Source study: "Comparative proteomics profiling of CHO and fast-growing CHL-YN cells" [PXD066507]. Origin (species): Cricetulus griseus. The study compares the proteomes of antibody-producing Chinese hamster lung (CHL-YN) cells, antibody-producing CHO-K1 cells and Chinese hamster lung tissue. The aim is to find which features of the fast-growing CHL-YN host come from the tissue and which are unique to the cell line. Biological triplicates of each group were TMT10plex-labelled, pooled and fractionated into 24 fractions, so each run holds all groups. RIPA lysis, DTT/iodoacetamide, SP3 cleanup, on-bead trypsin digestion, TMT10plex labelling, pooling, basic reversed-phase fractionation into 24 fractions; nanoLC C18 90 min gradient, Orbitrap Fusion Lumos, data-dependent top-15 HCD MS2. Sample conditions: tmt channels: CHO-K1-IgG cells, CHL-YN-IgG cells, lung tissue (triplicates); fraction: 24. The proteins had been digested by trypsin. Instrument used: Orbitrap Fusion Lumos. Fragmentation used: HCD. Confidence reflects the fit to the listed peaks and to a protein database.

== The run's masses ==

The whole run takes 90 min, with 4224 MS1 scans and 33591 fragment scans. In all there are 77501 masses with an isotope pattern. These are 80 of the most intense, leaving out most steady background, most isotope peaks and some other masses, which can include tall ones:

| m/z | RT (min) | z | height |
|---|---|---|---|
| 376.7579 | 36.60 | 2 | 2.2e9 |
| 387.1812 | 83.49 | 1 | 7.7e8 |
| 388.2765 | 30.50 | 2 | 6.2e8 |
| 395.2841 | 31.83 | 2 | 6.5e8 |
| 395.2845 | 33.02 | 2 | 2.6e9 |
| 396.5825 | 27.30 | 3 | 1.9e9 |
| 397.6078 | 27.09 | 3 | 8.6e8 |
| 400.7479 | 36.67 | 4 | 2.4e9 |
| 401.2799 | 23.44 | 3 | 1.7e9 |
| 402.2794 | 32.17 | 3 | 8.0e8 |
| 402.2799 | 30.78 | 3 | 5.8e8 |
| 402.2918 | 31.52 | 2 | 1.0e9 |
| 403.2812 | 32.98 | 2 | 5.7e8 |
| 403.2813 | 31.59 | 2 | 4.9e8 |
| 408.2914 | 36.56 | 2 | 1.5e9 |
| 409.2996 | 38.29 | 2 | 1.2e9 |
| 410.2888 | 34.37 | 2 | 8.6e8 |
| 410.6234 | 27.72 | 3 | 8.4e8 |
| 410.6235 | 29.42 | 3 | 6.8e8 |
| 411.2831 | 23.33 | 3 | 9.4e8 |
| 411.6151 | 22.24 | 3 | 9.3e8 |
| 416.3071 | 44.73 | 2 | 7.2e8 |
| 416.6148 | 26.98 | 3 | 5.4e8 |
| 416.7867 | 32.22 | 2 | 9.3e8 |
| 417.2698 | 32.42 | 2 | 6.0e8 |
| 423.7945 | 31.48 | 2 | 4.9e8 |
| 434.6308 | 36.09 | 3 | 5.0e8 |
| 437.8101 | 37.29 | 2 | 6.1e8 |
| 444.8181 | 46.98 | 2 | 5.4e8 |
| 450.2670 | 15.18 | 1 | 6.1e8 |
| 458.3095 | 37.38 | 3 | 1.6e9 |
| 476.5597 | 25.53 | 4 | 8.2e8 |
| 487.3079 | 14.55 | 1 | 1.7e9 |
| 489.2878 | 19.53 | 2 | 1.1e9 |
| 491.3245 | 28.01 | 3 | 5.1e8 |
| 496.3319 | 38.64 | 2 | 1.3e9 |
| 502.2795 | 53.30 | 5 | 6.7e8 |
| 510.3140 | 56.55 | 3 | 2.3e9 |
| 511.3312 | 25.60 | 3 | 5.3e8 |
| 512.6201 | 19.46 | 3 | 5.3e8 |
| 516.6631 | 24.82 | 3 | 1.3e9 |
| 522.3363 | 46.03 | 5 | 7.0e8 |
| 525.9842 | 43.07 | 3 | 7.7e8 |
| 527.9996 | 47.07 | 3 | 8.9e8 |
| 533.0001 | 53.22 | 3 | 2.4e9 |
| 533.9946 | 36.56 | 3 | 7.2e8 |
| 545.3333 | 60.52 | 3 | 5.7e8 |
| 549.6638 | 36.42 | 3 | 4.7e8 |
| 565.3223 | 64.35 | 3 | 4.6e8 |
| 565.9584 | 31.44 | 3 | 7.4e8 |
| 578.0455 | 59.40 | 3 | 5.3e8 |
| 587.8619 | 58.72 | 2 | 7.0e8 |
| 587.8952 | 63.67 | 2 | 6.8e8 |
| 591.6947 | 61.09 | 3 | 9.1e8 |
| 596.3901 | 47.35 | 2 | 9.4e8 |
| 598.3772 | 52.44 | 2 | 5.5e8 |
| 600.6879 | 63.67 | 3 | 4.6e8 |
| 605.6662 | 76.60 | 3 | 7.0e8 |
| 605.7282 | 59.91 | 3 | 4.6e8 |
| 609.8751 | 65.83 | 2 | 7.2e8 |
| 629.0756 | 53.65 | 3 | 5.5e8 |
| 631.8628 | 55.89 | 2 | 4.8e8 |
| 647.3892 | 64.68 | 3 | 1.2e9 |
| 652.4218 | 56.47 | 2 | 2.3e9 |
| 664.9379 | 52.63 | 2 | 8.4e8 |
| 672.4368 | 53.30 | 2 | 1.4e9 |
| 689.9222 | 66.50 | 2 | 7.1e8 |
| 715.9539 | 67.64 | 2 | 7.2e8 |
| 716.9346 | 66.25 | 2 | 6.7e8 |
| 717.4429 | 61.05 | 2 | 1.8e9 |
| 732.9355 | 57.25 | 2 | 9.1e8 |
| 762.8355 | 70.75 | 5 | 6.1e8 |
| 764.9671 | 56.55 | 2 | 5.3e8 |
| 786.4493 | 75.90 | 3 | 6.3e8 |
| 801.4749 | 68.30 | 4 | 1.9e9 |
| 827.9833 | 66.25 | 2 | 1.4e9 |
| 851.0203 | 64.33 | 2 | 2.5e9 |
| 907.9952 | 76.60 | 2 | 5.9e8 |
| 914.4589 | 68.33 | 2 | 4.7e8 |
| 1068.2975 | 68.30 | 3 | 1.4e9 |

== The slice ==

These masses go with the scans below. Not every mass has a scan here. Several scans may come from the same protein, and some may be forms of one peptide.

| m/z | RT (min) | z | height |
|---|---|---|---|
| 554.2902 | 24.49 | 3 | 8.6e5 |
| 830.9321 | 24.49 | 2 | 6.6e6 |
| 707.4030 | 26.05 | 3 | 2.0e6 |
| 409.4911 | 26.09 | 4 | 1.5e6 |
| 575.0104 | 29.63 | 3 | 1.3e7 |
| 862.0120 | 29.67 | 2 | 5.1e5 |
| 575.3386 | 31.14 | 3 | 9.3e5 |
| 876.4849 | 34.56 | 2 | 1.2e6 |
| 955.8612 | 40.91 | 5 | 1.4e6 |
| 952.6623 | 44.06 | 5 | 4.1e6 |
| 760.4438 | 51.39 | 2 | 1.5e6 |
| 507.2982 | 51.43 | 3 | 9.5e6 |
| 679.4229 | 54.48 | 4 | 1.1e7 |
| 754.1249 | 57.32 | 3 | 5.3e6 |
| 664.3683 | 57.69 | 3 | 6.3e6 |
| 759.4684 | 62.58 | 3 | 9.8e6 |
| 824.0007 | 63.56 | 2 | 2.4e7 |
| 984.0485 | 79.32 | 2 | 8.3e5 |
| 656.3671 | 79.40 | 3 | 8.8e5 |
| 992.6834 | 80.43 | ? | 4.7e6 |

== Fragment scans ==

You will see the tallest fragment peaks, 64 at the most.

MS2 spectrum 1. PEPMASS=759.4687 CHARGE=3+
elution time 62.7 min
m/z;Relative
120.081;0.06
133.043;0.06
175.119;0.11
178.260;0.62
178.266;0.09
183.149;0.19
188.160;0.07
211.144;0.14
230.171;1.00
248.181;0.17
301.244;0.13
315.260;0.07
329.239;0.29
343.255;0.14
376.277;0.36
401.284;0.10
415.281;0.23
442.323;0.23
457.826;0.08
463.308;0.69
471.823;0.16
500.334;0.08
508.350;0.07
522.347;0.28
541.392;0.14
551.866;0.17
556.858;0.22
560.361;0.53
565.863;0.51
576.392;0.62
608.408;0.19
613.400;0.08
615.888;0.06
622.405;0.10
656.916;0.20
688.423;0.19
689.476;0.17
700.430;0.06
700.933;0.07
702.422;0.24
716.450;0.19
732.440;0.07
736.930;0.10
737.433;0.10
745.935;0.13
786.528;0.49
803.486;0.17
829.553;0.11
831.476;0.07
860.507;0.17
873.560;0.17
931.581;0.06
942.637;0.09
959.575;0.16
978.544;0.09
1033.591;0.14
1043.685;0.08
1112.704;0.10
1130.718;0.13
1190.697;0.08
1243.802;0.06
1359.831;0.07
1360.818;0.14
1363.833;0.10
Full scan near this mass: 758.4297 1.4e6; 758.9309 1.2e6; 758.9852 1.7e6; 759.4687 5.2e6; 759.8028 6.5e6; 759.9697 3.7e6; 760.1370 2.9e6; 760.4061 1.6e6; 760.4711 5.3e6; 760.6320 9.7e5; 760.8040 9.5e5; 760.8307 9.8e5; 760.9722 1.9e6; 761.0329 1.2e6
Ranking:
* (+229.16)-IK(+229.16)ELTSIC(+57.02)SPIISK(+229.16) [0.99]
Source protein: Heat shock 70 kDa protein 4 (Hspa4, A0A9J7JVZ4)
Peak identities:
- y1, 376.277
- y2, 463.308
- y3, 576.392
- y4, 689.476
- y5, 786.528
- y6, 873.560
- y7, 1033.591
- b1, 343.255
- b3, 829.553
- b3++, 415.281
- b4, 942.637
- b4++, 471.823
- b5, 1043.685
- b5++, 522.347
- b6, 1130.718
- b6++, 565.863
- b7, 1243.802
- b7++, 622.405
- b8++, 702.422
- b9++, 745.935
- b6-H2O, 1112.704
- b6-H2O++, 556.858
- b7-H2O++, 613.400
- b9-H2O++, 736.930
- a1, 315.260
- int. PI-CO, 183.149
- int. PI, 211.144
- immonium C(cam), 133.043
- intact tag, 230.171
- b9-H2O++ isotope, 737.433

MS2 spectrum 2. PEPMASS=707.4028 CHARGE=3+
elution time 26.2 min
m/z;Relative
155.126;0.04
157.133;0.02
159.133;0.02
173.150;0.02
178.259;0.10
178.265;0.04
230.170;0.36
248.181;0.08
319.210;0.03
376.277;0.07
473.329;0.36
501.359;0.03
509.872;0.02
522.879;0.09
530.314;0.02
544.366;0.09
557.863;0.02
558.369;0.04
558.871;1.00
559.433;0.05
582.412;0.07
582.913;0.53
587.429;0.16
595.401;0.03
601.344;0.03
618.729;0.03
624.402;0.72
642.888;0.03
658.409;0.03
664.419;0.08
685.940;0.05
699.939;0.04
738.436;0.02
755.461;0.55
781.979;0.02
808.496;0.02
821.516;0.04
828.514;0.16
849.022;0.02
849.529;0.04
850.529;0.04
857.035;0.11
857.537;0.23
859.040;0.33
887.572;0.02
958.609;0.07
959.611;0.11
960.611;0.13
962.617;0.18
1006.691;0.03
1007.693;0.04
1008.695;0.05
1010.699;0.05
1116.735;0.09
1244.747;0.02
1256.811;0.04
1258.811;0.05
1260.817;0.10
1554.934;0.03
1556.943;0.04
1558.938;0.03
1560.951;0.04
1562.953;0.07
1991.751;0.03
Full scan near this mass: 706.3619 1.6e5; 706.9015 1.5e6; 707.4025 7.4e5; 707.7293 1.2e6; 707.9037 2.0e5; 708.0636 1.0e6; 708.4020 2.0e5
Ranking: unknown

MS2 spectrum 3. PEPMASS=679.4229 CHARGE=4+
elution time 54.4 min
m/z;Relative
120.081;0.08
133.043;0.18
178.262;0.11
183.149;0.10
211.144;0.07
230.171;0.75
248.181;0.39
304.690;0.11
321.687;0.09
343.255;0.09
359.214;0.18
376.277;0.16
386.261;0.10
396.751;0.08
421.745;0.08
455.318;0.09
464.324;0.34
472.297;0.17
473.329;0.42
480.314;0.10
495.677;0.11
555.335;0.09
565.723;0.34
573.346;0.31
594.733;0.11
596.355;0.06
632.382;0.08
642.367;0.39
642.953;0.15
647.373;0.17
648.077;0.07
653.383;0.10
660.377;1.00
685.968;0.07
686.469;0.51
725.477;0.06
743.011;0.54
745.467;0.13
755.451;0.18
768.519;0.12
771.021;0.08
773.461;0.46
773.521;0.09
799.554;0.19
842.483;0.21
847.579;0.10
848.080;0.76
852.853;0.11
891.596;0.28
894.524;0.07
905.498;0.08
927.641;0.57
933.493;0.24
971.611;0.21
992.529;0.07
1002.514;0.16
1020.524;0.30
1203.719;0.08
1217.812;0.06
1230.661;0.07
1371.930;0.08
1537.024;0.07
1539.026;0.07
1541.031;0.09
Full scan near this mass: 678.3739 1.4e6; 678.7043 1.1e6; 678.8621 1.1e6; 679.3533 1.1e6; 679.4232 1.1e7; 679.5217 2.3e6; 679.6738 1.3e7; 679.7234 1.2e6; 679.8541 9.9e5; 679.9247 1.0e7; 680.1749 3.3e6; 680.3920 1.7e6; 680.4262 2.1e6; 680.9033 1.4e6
Ranking:
* (+229.16)-ELTSIC(+57.02)SPIISK(+229.16)PK(+229.16)PK(+229.16) [0.99]
Source protein: Heat shock 70 kDa protein 4 (Hspa4, A0A9J7JVZ4)
Peak identities:
- y1, 376.277
- y2, 473.329
- y4, 927.641
- y4++, 464.324
- y5++, 642.953
- y6, 1371.930
- y6++, 686.469
- y7++, 743.011
- y7+++, 495.677
- y8++, 799.554
- y9++, 848.080
- y9+++, 565.723
- y10++, 891.596
- y10+++, 594.733
- y11++, 971.611
- y11+++, 648.077
- b1, 359.214
- b2, 472.297
- b3, 573.346
- b4, 660.377
- b5, 773.461
- b6, 933.493
- b7, 1020.524
- b9, 1230.661
- b12++, 894.524
- y2-H2O, 455.318
- b3-H2O, 555.335
- b4-H2O, 642.367
- b5-H2O, 755.451
- b7-H2O, 1002.514
- a4, 632.382
- a5, 745.467
- a6, 905.498
- a7, 992.529
- int. PI-CO, 183.149
- int. PI, 211.144
- int. PIISK(+229.16), 768.519
- immonium C(cam), 133.043
- intact tag, 230.171

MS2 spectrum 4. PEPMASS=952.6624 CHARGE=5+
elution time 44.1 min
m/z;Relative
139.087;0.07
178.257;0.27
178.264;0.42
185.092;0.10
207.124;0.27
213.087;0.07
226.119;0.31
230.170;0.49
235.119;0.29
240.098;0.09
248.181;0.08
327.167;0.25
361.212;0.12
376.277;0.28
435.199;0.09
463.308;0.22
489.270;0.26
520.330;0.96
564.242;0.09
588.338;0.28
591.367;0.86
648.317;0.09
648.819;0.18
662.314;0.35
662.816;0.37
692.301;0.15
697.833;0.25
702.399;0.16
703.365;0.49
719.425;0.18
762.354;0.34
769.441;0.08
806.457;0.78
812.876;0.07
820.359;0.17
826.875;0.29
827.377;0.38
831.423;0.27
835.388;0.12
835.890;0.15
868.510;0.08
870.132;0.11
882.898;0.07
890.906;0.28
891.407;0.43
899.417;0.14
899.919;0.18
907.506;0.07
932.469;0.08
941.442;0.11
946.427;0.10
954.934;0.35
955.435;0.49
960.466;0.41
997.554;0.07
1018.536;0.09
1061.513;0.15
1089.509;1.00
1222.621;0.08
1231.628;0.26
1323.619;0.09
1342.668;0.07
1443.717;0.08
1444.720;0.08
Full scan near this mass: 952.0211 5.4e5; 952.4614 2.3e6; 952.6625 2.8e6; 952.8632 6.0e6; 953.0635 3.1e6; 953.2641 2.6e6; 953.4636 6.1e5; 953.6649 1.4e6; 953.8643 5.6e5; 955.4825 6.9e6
Ranking:
* (+229.16)-MQVDQEEPHAEEQQPQTPAENK(+229.16)VESEEM(+15.99)ETSQAGSK(+229.16) [0.99]
Source protein: Heat shock 70 kDa protein 4 (Hspa4, A0A9J7JVZ4)
Peak identities:
- y1, 376.277
- y2, 463.308
- y3, 520.330
- y4, 591.367
- y5, 719.425
- y6, 806.457
- y7, 907.506
- b1, 361.212
- b2, 489.270
- b3, 588.338
- b4, 703.365
- b5, 831.423
- b6, 960.466
- b7, 1089.509
- b9, 1323.619
- b9++, 662.314
- b10++, 697.833
- b11++, 762.354
- b12++, 826.875
- b13++, 890.906
- b14++, 954.934
- y5-NH3, 702.399
- y8-H2O, 1018.536
- b14-NH3++, 946.427
- a6, 932.469
- a7, 1061.513
- int. PH-CO, 207.124
- int. QP, 226.119
- int. PH, 235.119
- int. PQT, 327.167
- int. EPHA, 435.199
- int. PHAEE, 564.242
- int. PHAEEQ, 692.301
- int. PAENK(+229.16), 769.441
- int. PAENK(+229.16)V, 868.510
- intact tag, 230.170
- b9++ isotope, 662.816
- b12++ isotope, 827.377
- b13++ isotope, 891.407
- b14++ isotope, 955.435

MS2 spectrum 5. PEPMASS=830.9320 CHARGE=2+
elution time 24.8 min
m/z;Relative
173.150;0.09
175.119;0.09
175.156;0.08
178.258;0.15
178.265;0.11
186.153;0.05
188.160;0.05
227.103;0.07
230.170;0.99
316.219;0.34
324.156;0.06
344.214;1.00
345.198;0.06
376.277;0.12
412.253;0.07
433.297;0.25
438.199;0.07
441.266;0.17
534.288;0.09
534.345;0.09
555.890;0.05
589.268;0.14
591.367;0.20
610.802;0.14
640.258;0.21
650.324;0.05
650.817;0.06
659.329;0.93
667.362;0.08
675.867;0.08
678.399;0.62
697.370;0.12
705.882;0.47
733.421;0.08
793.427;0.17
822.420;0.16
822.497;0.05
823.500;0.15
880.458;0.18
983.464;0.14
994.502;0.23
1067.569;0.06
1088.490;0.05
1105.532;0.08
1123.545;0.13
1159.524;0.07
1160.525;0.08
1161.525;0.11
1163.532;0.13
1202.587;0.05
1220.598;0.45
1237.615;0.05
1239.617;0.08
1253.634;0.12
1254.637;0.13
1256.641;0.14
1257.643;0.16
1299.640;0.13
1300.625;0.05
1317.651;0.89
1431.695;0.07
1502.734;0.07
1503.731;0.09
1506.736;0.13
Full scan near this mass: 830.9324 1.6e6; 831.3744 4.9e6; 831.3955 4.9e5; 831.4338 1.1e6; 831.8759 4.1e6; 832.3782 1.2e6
Ranking:
* (+229.16)-NPPENSDSGTGK(+229.16) [0.99]
Source protein: Eukaryotic translation initiation factor 5 (Eif5, A0A3L7HLB9)
Peak identities:
- y1, 376.277
- y2, 433.297
- y3, 534.345
- y4, 591.367
- y5, 678.399
- y6, 793.427
- y7, 880.458
- y8, 994.502
- y9, 1123.545
- y10, 1220.598
- y10++, 610.802
- y11, 1317.651
- y11++, 659.329
- b1, 344.214
- b2, 441.266
- b4, 667.362
- b7, 983.464
- y9-H2O, 1105.532
- y10-H2O, 1202.587
- y11-H2O, 1299.640
- y11-NH3, 1300.625
- y11-NH3++, 650.817
- a1, 316.219
- p-NH3++, 822.420
- int. PE, 227.103
- int. PPE, 324.156
- int. PPEN, 438.199
- int. PPENSD, 640.258
- intact tag, 230.170

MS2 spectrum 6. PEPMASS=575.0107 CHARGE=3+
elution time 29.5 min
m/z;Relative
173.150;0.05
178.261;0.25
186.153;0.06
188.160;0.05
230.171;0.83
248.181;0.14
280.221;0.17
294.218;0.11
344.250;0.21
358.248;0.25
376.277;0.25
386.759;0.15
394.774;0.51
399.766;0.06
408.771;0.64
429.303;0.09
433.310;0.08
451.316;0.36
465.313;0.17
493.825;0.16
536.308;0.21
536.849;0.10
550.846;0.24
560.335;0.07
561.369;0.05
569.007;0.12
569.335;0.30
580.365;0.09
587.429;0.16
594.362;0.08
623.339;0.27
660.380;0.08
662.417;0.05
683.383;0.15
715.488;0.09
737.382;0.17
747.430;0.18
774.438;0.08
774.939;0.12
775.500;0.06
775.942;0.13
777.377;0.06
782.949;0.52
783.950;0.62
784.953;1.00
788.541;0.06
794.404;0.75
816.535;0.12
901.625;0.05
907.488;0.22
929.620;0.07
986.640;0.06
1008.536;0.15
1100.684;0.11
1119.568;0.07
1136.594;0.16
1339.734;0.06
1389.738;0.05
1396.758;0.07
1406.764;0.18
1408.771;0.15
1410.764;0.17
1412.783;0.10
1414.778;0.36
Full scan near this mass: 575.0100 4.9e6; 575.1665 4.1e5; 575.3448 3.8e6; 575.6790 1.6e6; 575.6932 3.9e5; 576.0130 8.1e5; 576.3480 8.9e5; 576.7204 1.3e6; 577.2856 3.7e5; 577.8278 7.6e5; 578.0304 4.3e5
Ranking:
* (+229.16)-K(+229.16)QTIGNSC(+57.02)K(+229.16) [0.99]
Source protein: Eukaryotic translation initiation factor 5 (Eif5, A0A3L7HLB9)
Peak identities:
- y1, 376.277
- y2, 536.308
- y3, 623.339
- y4, 737.382
- y5, 794.404
- y6, 907.488
- y7, 1008.536
- y8, 1136.594
- b1, 587.429
- b1++, 294.218
- b2, 715.488
- b2++, 358.248
- b3, 816.535
- b3++, 408.771
- b4, 929.620
- b4++, 465.313
- b5, 986.640
- b5++, 493.825
- b6, 1100.684
- b6++, 550.846
- b7++, 594.362
- y5-NH3, 777.377
- y8-NH3, 1119.568
- b3-H2O++, 399.766
- a3, 788.541
- a4, 901.625
- p-H2O+++, 569.007
- p-NH3+++, 569.335
- intact tag, 230.171

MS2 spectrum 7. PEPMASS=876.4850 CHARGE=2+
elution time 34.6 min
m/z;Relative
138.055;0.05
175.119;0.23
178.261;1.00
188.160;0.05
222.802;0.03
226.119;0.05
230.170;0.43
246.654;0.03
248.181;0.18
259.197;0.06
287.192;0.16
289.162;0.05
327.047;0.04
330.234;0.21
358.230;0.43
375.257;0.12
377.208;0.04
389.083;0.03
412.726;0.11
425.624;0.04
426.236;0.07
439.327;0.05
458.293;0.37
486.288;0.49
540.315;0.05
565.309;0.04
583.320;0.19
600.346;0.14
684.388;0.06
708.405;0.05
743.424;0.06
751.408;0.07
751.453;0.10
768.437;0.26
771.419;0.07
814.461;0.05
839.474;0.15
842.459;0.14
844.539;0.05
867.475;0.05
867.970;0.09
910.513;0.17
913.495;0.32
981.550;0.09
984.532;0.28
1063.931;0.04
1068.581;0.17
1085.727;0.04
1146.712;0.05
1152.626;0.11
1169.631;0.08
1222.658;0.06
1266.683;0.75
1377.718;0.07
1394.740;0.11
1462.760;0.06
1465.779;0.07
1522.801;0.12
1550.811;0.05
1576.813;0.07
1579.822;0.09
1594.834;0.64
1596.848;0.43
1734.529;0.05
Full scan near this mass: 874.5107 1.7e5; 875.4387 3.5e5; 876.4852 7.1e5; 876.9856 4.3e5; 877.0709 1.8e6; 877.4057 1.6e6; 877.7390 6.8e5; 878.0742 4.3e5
Ranking:
* (+229.16)-GAQPTSAAAPAPGASLR [0.99]
Source protein: Testis development related protein (Tdrp, A0A8C2LSJ1)
Peak identities:
- y1, 175.119
- y6, 600.346
- y8, 768.437
- y9, 839.474
- y10, 910.513
- y11, 981.550
- y12, 1068.581
- y13, 1169.631
- y14, 1266.683
- y15, 1394.740
- y16, 1465.779
- b1, 287.192
- b2, 358.230
- b3, 486.288
- b5, 684.388
- b6, 771.419
- b7, 842.459
- b8, 913.495
- b9, 984.532
- b11, 1152.626
- y6-NH3, 583.320
- y8-NH3, 751.408
- a1, 259.197
- a2, 330.234
- a3, 458.293
- a6, 743.424
- a7, 814.461
- p-H2O++, 867.475
- p-NH3++, 867.970
- int. QP, 226.119
- int. PGASL, 426.236
- intact tag, 230.170

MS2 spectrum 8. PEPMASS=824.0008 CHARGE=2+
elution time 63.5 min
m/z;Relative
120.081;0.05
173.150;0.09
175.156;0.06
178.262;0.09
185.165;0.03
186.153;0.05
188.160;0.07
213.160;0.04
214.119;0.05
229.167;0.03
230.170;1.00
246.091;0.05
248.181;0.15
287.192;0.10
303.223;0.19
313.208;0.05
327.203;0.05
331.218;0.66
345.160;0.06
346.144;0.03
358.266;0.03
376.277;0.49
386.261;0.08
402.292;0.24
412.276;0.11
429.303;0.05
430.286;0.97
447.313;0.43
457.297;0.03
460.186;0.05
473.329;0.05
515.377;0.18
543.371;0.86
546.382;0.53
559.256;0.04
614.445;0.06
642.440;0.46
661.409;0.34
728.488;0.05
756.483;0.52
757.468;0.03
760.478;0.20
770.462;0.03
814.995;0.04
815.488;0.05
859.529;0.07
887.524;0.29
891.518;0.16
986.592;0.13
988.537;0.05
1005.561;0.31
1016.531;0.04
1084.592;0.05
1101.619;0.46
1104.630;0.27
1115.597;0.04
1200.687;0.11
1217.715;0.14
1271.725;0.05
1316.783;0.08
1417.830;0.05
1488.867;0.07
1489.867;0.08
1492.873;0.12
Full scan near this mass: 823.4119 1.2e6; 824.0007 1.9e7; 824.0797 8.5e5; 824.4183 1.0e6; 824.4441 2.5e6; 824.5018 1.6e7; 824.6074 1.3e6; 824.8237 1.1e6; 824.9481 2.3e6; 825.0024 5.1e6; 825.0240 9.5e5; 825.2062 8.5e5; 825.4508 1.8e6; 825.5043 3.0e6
Ranking:
* (+229.16)-TVIVNMVDVAK(+229.16) [0.99]
Source protein: Eukaryotic translation initiation factor 5 (Eif5, A0A3L7HLB9)
Peak identities:
- y1, 376.277
- y2, 447.313
- y3, 546.382
- y4, 661.409
- y5, 760.478
- y6, 891.518
- y7, 1005.561
- y8, 1104.630
- y9, 1217.715
- y10, 1316.783
- b1, 331.218
- b2, 430.286
- b3, 543.371
- b4, 642.440
- b5, 756.483
- b6, 887.524
- b7, 986.592
- b8, 1101.619
- b9, 1200.687
- b10, 1271.725
- y1-H2O, 358.266
- y2-H2O, 429.303
- y7-NH3, 988.537
- b2-H2O, 412.276
- b8-NH3, 1084.592
- a1, 303.223
- a2, 402.292
- a3, 515.377
- a4, 614.445
- a5, 728.488
- a6, 859.529
- p-H2O++, 814.995
- p-NH3++, 815.488
- int. VI-CO, 185.165
- int. VI, 213.160
- int. VN, 214.119
- int. NM, 246.091
- int. IVN, 327.203
- int. VNM, 345.160
- int. MVD, 346.144
- int. NMVD, 460.186
- intact tag, 230.170

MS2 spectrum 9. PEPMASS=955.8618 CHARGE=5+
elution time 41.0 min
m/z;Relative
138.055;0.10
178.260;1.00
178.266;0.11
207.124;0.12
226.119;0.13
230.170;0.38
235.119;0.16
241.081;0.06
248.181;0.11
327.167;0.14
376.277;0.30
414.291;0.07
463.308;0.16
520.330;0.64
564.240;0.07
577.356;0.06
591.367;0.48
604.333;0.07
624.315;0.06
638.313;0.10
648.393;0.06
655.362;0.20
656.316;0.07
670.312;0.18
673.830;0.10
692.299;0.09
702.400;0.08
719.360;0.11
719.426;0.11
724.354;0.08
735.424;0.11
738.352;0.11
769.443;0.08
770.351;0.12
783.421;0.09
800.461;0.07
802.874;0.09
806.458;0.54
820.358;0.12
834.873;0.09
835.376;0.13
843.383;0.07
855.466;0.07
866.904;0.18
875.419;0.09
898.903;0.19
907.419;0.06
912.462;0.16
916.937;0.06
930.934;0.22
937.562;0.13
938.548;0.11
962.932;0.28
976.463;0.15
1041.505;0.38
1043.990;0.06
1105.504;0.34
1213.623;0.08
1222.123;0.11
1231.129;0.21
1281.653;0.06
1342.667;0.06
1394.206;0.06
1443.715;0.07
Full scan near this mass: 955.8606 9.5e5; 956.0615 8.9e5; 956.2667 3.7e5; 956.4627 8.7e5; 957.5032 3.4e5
Against scan 4, the neutral mass is about 16.00 Da heavier. The peaks in common include scan 4's y1, y2, y3, y4, y5 and y6. Shifted by that mass, divided by the ion's charge: scan 4's b3 to 604.333, b4 to 719.360, b6 to 976.463, b7 to 1105.504, b9++ to 670.312.
Ranking:
* (+229.16)-M(+15.99)QVDQEEPHAEEQQPQTPAENK(+229.16)VESEEM(+15.99)ETSQAGSK(+229.16) [0.90]
Source protein: Heat shock 70 kDa protein 4 (Hspa4, A0A9J7JVZ4)
Peak identities:
- y1, 376.277
- y2, 463.308
- y3, 520.330
- y4, 591.367
- y5, 719.426
- y6, 806.458
- b3, 604.333
- b4, 719.360
- b6, 976.463
- b7, 1105.504
- b9++, 670.312
- b11++, 770.351
- b12++, 834.873
- b13++, 898.903
- b14++, 962.932
- y5-NH3, 702.400
- b4-CH4SO, 655.362
- b5-CH4SO, 783.421
- b6-CH4SO, 912.462
- b7-CH4SO, 1041.505
- int. PQT, 327.167
- int. PHAEE, 564.240
- int. PHAEEQ, 692.299
- int. PAENK(+229.16), 769.443
- intact tag, 230.170
- b12++ isotope, 835.376

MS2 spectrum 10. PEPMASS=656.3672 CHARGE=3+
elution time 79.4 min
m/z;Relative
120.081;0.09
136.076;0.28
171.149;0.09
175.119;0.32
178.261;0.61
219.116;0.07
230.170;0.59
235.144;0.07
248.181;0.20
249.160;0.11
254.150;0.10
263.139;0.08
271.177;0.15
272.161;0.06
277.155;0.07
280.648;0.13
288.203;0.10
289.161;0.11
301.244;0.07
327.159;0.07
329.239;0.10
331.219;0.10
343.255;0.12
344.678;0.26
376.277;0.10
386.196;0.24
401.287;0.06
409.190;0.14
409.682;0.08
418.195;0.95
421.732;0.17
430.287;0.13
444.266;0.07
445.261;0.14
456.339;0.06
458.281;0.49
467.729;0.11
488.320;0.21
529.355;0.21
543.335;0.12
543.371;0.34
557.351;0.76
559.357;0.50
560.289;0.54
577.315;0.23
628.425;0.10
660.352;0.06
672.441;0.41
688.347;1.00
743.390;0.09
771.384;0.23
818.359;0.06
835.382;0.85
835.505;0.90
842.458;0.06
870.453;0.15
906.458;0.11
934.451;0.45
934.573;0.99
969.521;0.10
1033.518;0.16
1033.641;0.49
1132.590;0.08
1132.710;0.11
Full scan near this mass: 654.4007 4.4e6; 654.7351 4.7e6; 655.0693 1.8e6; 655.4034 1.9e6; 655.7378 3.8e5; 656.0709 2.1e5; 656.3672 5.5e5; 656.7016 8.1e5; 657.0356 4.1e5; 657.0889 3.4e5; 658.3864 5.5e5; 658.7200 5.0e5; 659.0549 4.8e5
Ranking:
* (+229.16)-TNDQM(+15.99)VVVYLASLIR [0.99]
Source protein: 26S proteasome non-ATPase regulatory subunit 7 (Psmd7, G3I018)
Peak identities:
- y1, 175.119
- y2, 288.203
- y3, 401.287
- y4, 488.320
- y5, 559.357
- y6, 672.441
- y7, 835.505
- y8, 934.573
- y9, 1033.641
- y10, 1132.710
- b1, 331.219
- b2, 445.261
- b3, 560.289
- b4, 688.347
- b5, 835.382
- b6, 934.451
- b7, 1033.518
- b8, 1132.590
- y2-NH3, 271.177
- b5-CH4SO, 771.384
- b5-NH3, 818.359
- b6-CH4SO, 870.453
- b7-CH4SO, 969.521
- a4, 660.352
- a6, 906.458
- int. VY-CO, 235.144
- int. YL-CO, 249.160
- int. LAS-H2O, 254.150
- int. VY, 263.139
- int. LAS, 272.161
- int. YL, 277.155
- immonium Y, 136.076
- intact tag, 230.170

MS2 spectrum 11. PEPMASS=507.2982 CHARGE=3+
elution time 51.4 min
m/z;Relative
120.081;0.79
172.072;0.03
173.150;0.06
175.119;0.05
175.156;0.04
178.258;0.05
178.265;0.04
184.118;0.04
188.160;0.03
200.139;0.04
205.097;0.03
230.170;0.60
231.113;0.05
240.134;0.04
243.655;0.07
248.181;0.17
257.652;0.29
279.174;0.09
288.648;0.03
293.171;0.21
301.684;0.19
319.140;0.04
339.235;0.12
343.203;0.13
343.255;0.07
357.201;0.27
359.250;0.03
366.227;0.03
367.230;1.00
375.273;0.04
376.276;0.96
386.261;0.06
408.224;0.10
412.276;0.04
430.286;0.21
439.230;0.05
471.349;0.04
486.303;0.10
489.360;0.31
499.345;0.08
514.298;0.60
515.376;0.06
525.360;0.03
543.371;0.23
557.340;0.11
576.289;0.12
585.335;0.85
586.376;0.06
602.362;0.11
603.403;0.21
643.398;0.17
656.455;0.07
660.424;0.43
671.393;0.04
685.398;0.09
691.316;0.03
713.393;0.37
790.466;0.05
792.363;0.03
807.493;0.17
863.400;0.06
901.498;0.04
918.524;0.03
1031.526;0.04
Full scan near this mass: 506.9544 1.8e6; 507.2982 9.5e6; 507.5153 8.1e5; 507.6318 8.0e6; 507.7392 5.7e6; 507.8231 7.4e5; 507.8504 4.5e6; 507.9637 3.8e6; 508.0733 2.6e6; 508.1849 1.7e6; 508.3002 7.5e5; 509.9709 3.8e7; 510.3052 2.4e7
Ranking:
* (+229.16)-HFAQFGNIK(+229.16) [0.99]
Source protein: SRA stem-loop-interacting RNA-binding protein, mitochondrial isoform X1 (Slirp, A0A9J7JPW5)
Peak identities:
- y1, 376.276
- y2, 489.360
- y3, 603.403
- y4, 660.424
- y5, 807.493
- b1, 367.230
- b1++, 184.118
- b2, 514.298
- b2++, 257.652
- b3, 585.335
- b3++, 293.171
- b4, 713.393
- b4++, 357.201
- b7, 1031.526
- y1-NH3, 359.250
- y2-H2O, 471.349
- y3-NH3, 586.376
- y4-NH3, 643.398
- y5-NH3, 790.466
- y6-NH3, 918.524
- a1, 339.235
- a2, 486.303
- a3, 557.340
- a4, 685.398
- int. GN, 172.072
- int. FG, 205.097
- int. FGN, 319.140
- immonium F, 120.081
- intact tag, 230.170

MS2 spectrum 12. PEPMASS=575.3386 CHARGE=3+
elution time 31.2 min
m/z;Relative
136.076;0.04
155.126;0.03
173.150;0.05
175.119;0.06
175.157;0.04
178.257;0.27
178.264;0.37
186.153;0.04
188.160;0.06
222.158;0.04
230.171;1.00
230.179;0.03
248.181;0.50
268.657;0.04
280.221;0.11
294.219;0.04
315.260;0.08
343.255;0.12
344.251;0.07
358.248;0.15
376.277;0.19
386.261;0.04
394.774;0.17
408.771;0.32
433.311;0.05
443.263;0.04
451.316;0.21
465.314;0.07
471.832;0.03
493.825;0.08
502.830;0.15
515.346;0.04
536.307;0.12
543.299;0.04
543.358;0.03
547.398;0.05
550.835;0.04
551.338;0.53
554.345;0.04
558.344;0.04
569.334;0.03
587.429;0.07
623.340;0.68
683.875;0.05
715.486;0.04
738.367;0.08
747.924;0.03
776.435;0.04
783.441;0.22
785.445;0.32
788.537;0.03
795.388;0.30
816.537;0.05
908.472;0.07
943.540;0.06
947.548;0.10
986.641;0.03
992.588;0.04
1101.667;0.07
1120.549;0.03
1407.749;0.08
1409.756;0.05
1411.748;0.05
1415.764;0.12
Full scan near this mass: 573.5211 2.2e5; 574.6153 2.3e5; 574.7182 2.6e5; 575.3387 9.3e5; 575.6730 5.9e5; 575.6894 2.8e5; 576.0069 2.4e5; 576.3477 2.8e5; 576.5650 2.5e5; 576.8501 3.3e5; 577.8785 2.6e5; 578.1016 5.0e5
Against scan 6, this peptide measures about 0.98 Da heavier. Recurring here: that scan's b3, b3++, b4++, b5, b5++, y1, y2 and y3. Moved by the same mass, divided by the ion's charge: scan 6's b6 to 1101.667, b6++ to 551.338, y4 to 738.367, y5 to 795.388, y6 to 908.472.
Ranking:
* (+229.16)-K(+229.16)QTIGN(+0.98)SC(+57.02)K(+229.16) [0.99]
Source protein: Eukaryotic translation initiation factor 5 (Eif5, A0A3L7HLB9)
Peak identities:
- y1, 376.277
- y2, 536.307
- y2++, 268.657
- y3, 623.340
- y4, 738.367
- y5, 795.388
- y6, 908.472
- b1, 587.429
- b1++, 294.219
- b2, 715.486
- b2++, 358.248
- b3, 816.537
- b3++, 408.771
- b4++, 465.314
- b5, 986.641
- b5++, 493.825
- b6, 1101.667
- b6++, 551.338
- y8-NH3, 1120.549
- a3, 788.537
- p-H2O+++, 569.334
- intact tag, 230.171

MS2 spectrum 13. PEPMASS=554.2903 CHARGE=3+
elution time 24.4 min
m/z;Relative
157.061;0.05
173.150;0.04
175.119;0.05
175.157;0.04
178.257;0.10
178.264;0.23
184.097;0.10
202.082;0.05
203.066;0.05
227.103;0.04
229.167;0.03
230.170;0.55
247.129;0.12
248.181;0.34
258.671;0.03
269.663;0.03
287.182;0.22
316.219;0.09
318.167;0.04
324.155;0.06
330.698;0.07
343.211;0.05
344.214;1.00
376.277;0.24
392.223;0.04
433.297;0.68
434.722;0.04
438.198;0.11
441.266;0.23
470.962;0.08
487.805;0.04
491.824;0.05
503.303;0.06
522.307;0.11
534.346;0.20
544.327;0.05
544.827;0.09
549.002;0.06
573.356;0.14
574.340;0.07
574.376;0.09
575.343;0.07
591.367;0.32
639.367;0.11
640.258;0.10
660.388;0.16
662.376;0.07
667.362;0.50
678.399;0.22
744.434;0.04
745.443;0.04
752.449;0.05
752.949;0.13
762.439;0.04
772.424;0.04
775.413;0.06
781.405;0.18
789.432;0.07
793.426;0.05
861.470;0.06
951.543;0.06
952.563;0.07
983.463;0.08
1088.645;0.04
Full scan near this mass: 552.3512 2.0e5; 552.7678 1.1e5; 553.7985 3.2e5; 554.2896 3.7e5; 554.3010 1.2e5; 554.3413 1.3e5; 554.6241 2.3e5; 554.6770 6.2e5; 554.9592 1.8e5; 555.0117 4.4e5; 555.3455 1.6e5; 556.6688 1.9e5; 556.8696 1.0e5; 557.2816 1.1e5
Same neutral mass as scan 5, at another charge and at about the same time. The peaks in common include that scan's b4, b7, y1, y2, y3, y4, y5 and y6.
Ranking:
* (+229.16)-NPPENSDSGTGK(+229.16) [0.99]
Source protein: Eukaryotic translation initiation factor 5 (Eif5, A0A3L7HLB9)
Peak identities:
- y1, 376.277
- y2, 433.297
- y3, 534.346
- y4, 591.367
- y5, 678.399
- y6, 793.426
- b1, 344.214
- b2, 441.266
- b4, 667.362
- b5, 781.405
- b7, 983.463
- y3-H2O++, 258.671
- y4-H2O, 573.356
- y4-NH3, 574.340
- y4-H2O++, 287.182
- y5-H2O, 660.388
- y5-H2O++, 330.698
- y6-H2O, 775.413
- a1, 316.219
- a4, 639.367
- int. NS, 202.082
- int. SD, 203.066
- int. PE, 227.103
- int. PPE, 324.155
- int. PPEN, 438.198
- int. PPENSD, 640.258
- intact tag, 230.170

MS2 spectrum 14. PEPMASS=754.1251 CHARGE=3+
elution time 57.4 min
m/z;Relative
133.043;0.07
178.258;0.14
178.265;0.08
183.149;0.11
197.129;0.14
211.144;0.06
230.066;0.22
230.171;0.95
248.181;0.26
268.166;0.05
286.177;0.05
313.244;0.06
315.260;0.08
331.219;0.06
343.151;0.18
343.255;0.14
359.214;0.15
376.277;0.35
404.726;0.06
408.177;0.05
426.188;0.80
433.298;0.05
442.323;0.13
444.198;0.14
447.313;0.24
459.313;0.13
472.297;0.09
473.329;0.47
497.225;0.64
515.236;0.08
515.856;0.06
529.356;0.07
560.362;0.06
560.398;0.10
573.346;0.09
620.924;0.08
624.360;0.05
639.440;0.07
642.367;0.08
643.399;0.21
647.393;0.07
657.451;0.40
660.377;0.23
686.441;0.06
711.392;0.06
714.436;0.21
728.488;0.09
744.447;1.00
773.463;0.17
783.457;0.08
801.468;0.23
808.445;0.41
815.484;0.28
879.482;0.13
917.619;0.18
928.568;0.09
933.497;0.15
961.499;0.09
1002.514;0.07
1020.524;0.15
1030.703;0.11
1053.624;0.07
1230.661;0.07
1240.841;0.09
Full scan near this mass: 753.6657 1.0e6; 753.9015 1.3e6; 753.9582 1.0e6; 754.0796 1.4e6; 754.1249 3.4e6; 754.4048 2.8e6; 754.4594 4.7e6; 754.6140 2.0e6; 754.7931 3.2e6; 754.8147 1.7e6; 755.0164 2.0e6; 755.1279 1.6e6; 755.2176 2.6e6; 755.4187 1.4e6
Against scan 3, this peptide measures about 454.31 Da lighter. The peaks in common include scan 3's b3, b4, b5, b6, b7, b9, y1 and y2. Shifted by that mass, divided by the ion's charge: scan 3's y6 to 917.619 (y4 here), y6++ to 459.313 (y4++ here), y7++ to 515.856 (y5++ here), y9++ to 620.924 (y7++ here).
Ranking:
* (+229.16)-ELTSIC(+57.02)SPIISK(+229.16)PK(+229.16) [0.99]
Source protein: Heat shock 70 kDa protein 4 (Hspa4, A0A9J7JVZ4)
Peak identities:
- y1, 376.277
- y2, 473.329
- y4, 917.619
- y4++, 459.313
- y5, 1030.703
- y5++, 515.856
- y7, 1240.841
- y7++, 620.924
- b1, 359.214
- b2, 472.297
- b3, 573.346
- b4, 660.377
- b5, 773.463
- b6, 933.497
- b7, 1020.524
- b9, 1230.661
- b4-H2O, 642.367
- b7-H2O, 1002.514
- a1, 331.219
- immonium C(cam), 133.043
- intact tag, 230.171

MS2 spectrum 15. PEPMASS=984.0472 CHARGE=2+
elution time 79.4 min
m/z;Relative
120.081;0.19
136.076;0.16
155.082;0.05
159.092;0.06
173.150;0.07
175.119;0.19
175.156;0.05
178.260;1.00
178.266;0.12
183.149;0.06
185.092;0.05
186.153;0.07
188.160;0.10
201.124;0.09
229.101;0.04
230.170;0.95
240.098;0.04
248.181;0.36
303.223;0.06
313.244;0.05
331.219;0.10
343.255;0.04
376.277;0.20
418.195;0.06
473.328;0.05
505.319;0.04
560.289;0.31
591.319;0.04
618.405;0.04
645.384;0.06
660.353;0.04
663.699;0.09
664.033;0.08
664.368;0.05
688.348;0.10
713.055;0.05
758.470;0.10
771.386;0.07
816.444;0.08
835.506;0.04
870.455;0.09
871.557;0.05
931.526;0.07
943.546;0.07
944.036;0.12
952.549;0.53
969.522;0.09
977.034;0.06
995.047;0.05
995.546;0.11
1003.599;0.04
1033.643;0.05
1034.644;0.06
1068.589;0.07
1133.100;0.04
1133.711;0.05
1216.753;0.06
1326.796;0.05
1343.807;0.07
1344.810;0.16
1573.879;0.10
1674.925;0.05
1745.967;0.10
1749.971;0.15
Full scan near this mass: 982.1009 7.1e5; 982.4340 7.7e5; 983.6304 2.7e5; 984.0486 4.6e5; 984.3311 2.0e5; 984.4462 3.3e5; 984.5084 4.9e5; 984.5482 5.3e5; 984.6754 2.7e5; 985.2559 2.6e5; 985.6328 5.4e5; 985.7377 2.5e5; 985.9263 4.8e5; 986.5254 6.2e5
The same neutral mass as scan 10, at another charge and at about the same time. Shared peaks include that scan's b1, b3, b4, y1, y7 and y9.
Ranking:
* (+229.16)-TNDQM(+15.99)VVVYLASLIR [0.90]
Source protein: 26S proteasome non-ATPase regulatory subunit 7 (Psmd7, G3I018)
Peak identities:
- y1, 175.119
- y7, 835.506
- y9, 1033.643
- b1, 331.219
- b3, 560.289
- b4, 688.348
- y12-CH4SO, 1343.807
- b5-CH4SO, 771.386
- b6-CH4SO, 870.455
- b7-CH4SO, 969.522
- b8-CH4SO, 1068.589
- a1, 303.223
- a4, 660.353
- immonium Y, 136.076
- intact tag, 230.170
- y9 isotope, 1034.644

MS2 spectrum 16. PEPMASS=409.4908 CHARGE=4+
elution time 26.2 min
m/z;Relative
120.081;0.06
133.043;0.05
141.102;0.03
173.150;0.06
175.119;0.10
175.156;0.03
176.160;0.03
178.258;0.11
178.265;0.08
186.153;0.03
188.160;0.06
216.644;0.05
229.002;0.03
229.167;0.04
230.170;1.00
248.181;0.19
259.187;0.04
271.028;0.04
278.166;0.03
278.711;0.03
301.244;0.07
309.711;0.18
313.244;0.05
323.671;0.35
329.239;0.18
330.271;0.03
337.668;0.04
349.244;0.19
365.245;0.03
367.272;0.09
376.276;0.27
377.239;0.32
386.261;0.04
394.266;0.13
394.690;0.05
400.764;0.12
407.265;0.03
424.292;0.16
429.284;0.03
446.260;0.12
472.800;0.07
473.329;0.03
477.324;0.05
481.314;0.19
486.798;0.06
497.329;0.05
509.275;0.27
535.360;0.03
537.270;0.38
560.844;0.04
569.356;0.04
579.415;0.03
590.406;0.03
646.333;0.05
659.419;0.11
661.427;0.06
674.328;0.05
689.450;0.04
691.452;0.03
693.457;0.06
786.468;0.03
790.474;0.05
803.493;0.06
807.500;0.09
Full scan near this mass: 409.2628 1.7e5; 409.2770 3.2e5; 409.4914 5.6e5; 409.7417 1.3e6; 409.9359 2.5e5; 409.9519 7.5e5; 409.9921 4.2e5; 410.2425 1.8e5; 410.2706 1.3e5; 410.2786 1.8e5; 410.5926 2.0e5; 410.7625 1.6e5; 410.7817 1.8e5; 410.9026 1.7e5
Ranking:
* (+229.16)-FC(+57.02)HNNK(+229.16)K(+229.16) [0.99]
Source protein: Eukaryotic translation initiation factor 5 (Eif5, A0A3L7HLB9)
Peak identities:
- y1, 376.276
- y2++, 367.272
- y3++, 424.292
- y4++, 481.314
- b1, 377.239
- b2, 537.270
- b3, 674.328
- b3++, 337.668
- b4++, 394.690
- y4-NH3++, 472.800
- a1, 349.244
- a2, 509.275
- a3, 646.333
- immonium F, 120.081
- immonium C(cam), 133.043
- intact tag, 230.170

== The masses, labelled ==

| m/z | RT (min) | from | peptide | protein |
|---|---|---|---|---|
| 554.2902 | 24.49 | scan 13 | (+229.16)-NPPENSDSGTGK(+229.16) | Eif5 |
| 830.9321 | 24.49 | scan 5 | (+229.16)-NPPENSDSGTGK(+229.16) | Eif5 |
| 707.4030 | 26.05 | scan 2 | unassigned | - |
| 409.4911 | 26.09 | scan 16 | (+229.16)-FC(+57.02)HNNK(+229.16)K(+229.16) | Eif5 |
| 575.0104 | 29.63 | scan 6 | (+229.16)-K(+229.16)QTIGNSC(+57.02)K(+229.16) | Eif5 |
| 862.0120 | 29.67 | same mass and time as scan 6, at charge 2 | (+229.16)-K(+229.16)QTIGNSC(+57.02)K(+229.16) | Eif5 |
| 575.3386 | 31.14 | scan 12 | (+229.16)-K(+229.16)QTIGN(+0.98)SC(+57.02)K(+229.16) | Eif5 |
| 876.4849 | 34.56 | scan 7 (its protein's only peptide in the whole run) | (+229.16)-GAQPTSAAAPAPGASLR | Tdrp (rests on one peptide) |
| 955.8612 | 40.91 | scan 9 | (+229.16)-M(+15.99)QVDQEEPHAEEQQPQTPAENK(+229.16)VESEEM(+15.99)ETSQAGSK(+229.16) | Hspa4 |
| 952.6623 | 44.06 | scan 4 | (+229.16)-MQVDQEEPHAEEQQPQTPAENK(+229.16)VESEEM(+15.99)ETSQAGSK(+229.16) | Hspa4 |
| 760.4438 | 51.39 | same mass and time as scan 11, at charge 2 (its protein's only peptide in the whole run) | (+229.16)-HFAQFGNIK(+229.16) | Slirp (rests on one peptide) |
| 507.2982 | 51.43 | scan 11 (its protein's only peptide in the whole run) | (+229.16)-HFAQFGNIK(+229.16) | Slirp (rests on one peptide) |
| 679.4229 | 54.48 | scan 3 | (+229.16)-ELTSIC(+57.02)SPIISK(+229.16)PK(+229.16)PK(+229.16) | Hspa4 |
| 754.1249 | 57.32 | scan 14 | (+229.16)-ELTSIC(+57.02)SPIISK(+229.16)PK(+229.16) | Hspa4 |
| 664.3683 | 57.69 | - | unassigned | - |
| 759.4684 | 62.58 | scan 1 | (+229.16)-IK(+229.16)ELTSIC(+57.02)SPIISK(+229.16) | Hspa4 |
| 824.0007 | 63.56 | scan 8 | (+229.16)-TVIVNMVDVAK(+229.16) | Eif5 |
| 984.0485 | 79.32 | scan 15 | (+229.16)-TNDQM(+15.99)VVVYLASLIR | Psmd7 |
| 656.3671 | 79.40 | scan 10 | (+229.16)-TNDQM(+15.99)VVVYLASLIR | Psmd7 |
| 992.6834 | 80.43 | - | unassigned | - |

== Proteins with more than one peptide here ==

- Scans 1, 3, 4, 9 and 14: 4 peptides of Heat shock 70 kDa protein 4 (Hspa4, A0A9J7JVZ4). These scans cover residues 522-557 and 772-789 of its 840 residues.
- Scans 5, 6, 8, 12, 13 and 16: 4 peptides of Eukaryotic translation initiation factor 5 (Eif5, A0A3L7HLB9). These scans cover residues 34-44, 115-123, 144-155 and 302-308 of its 430 residues.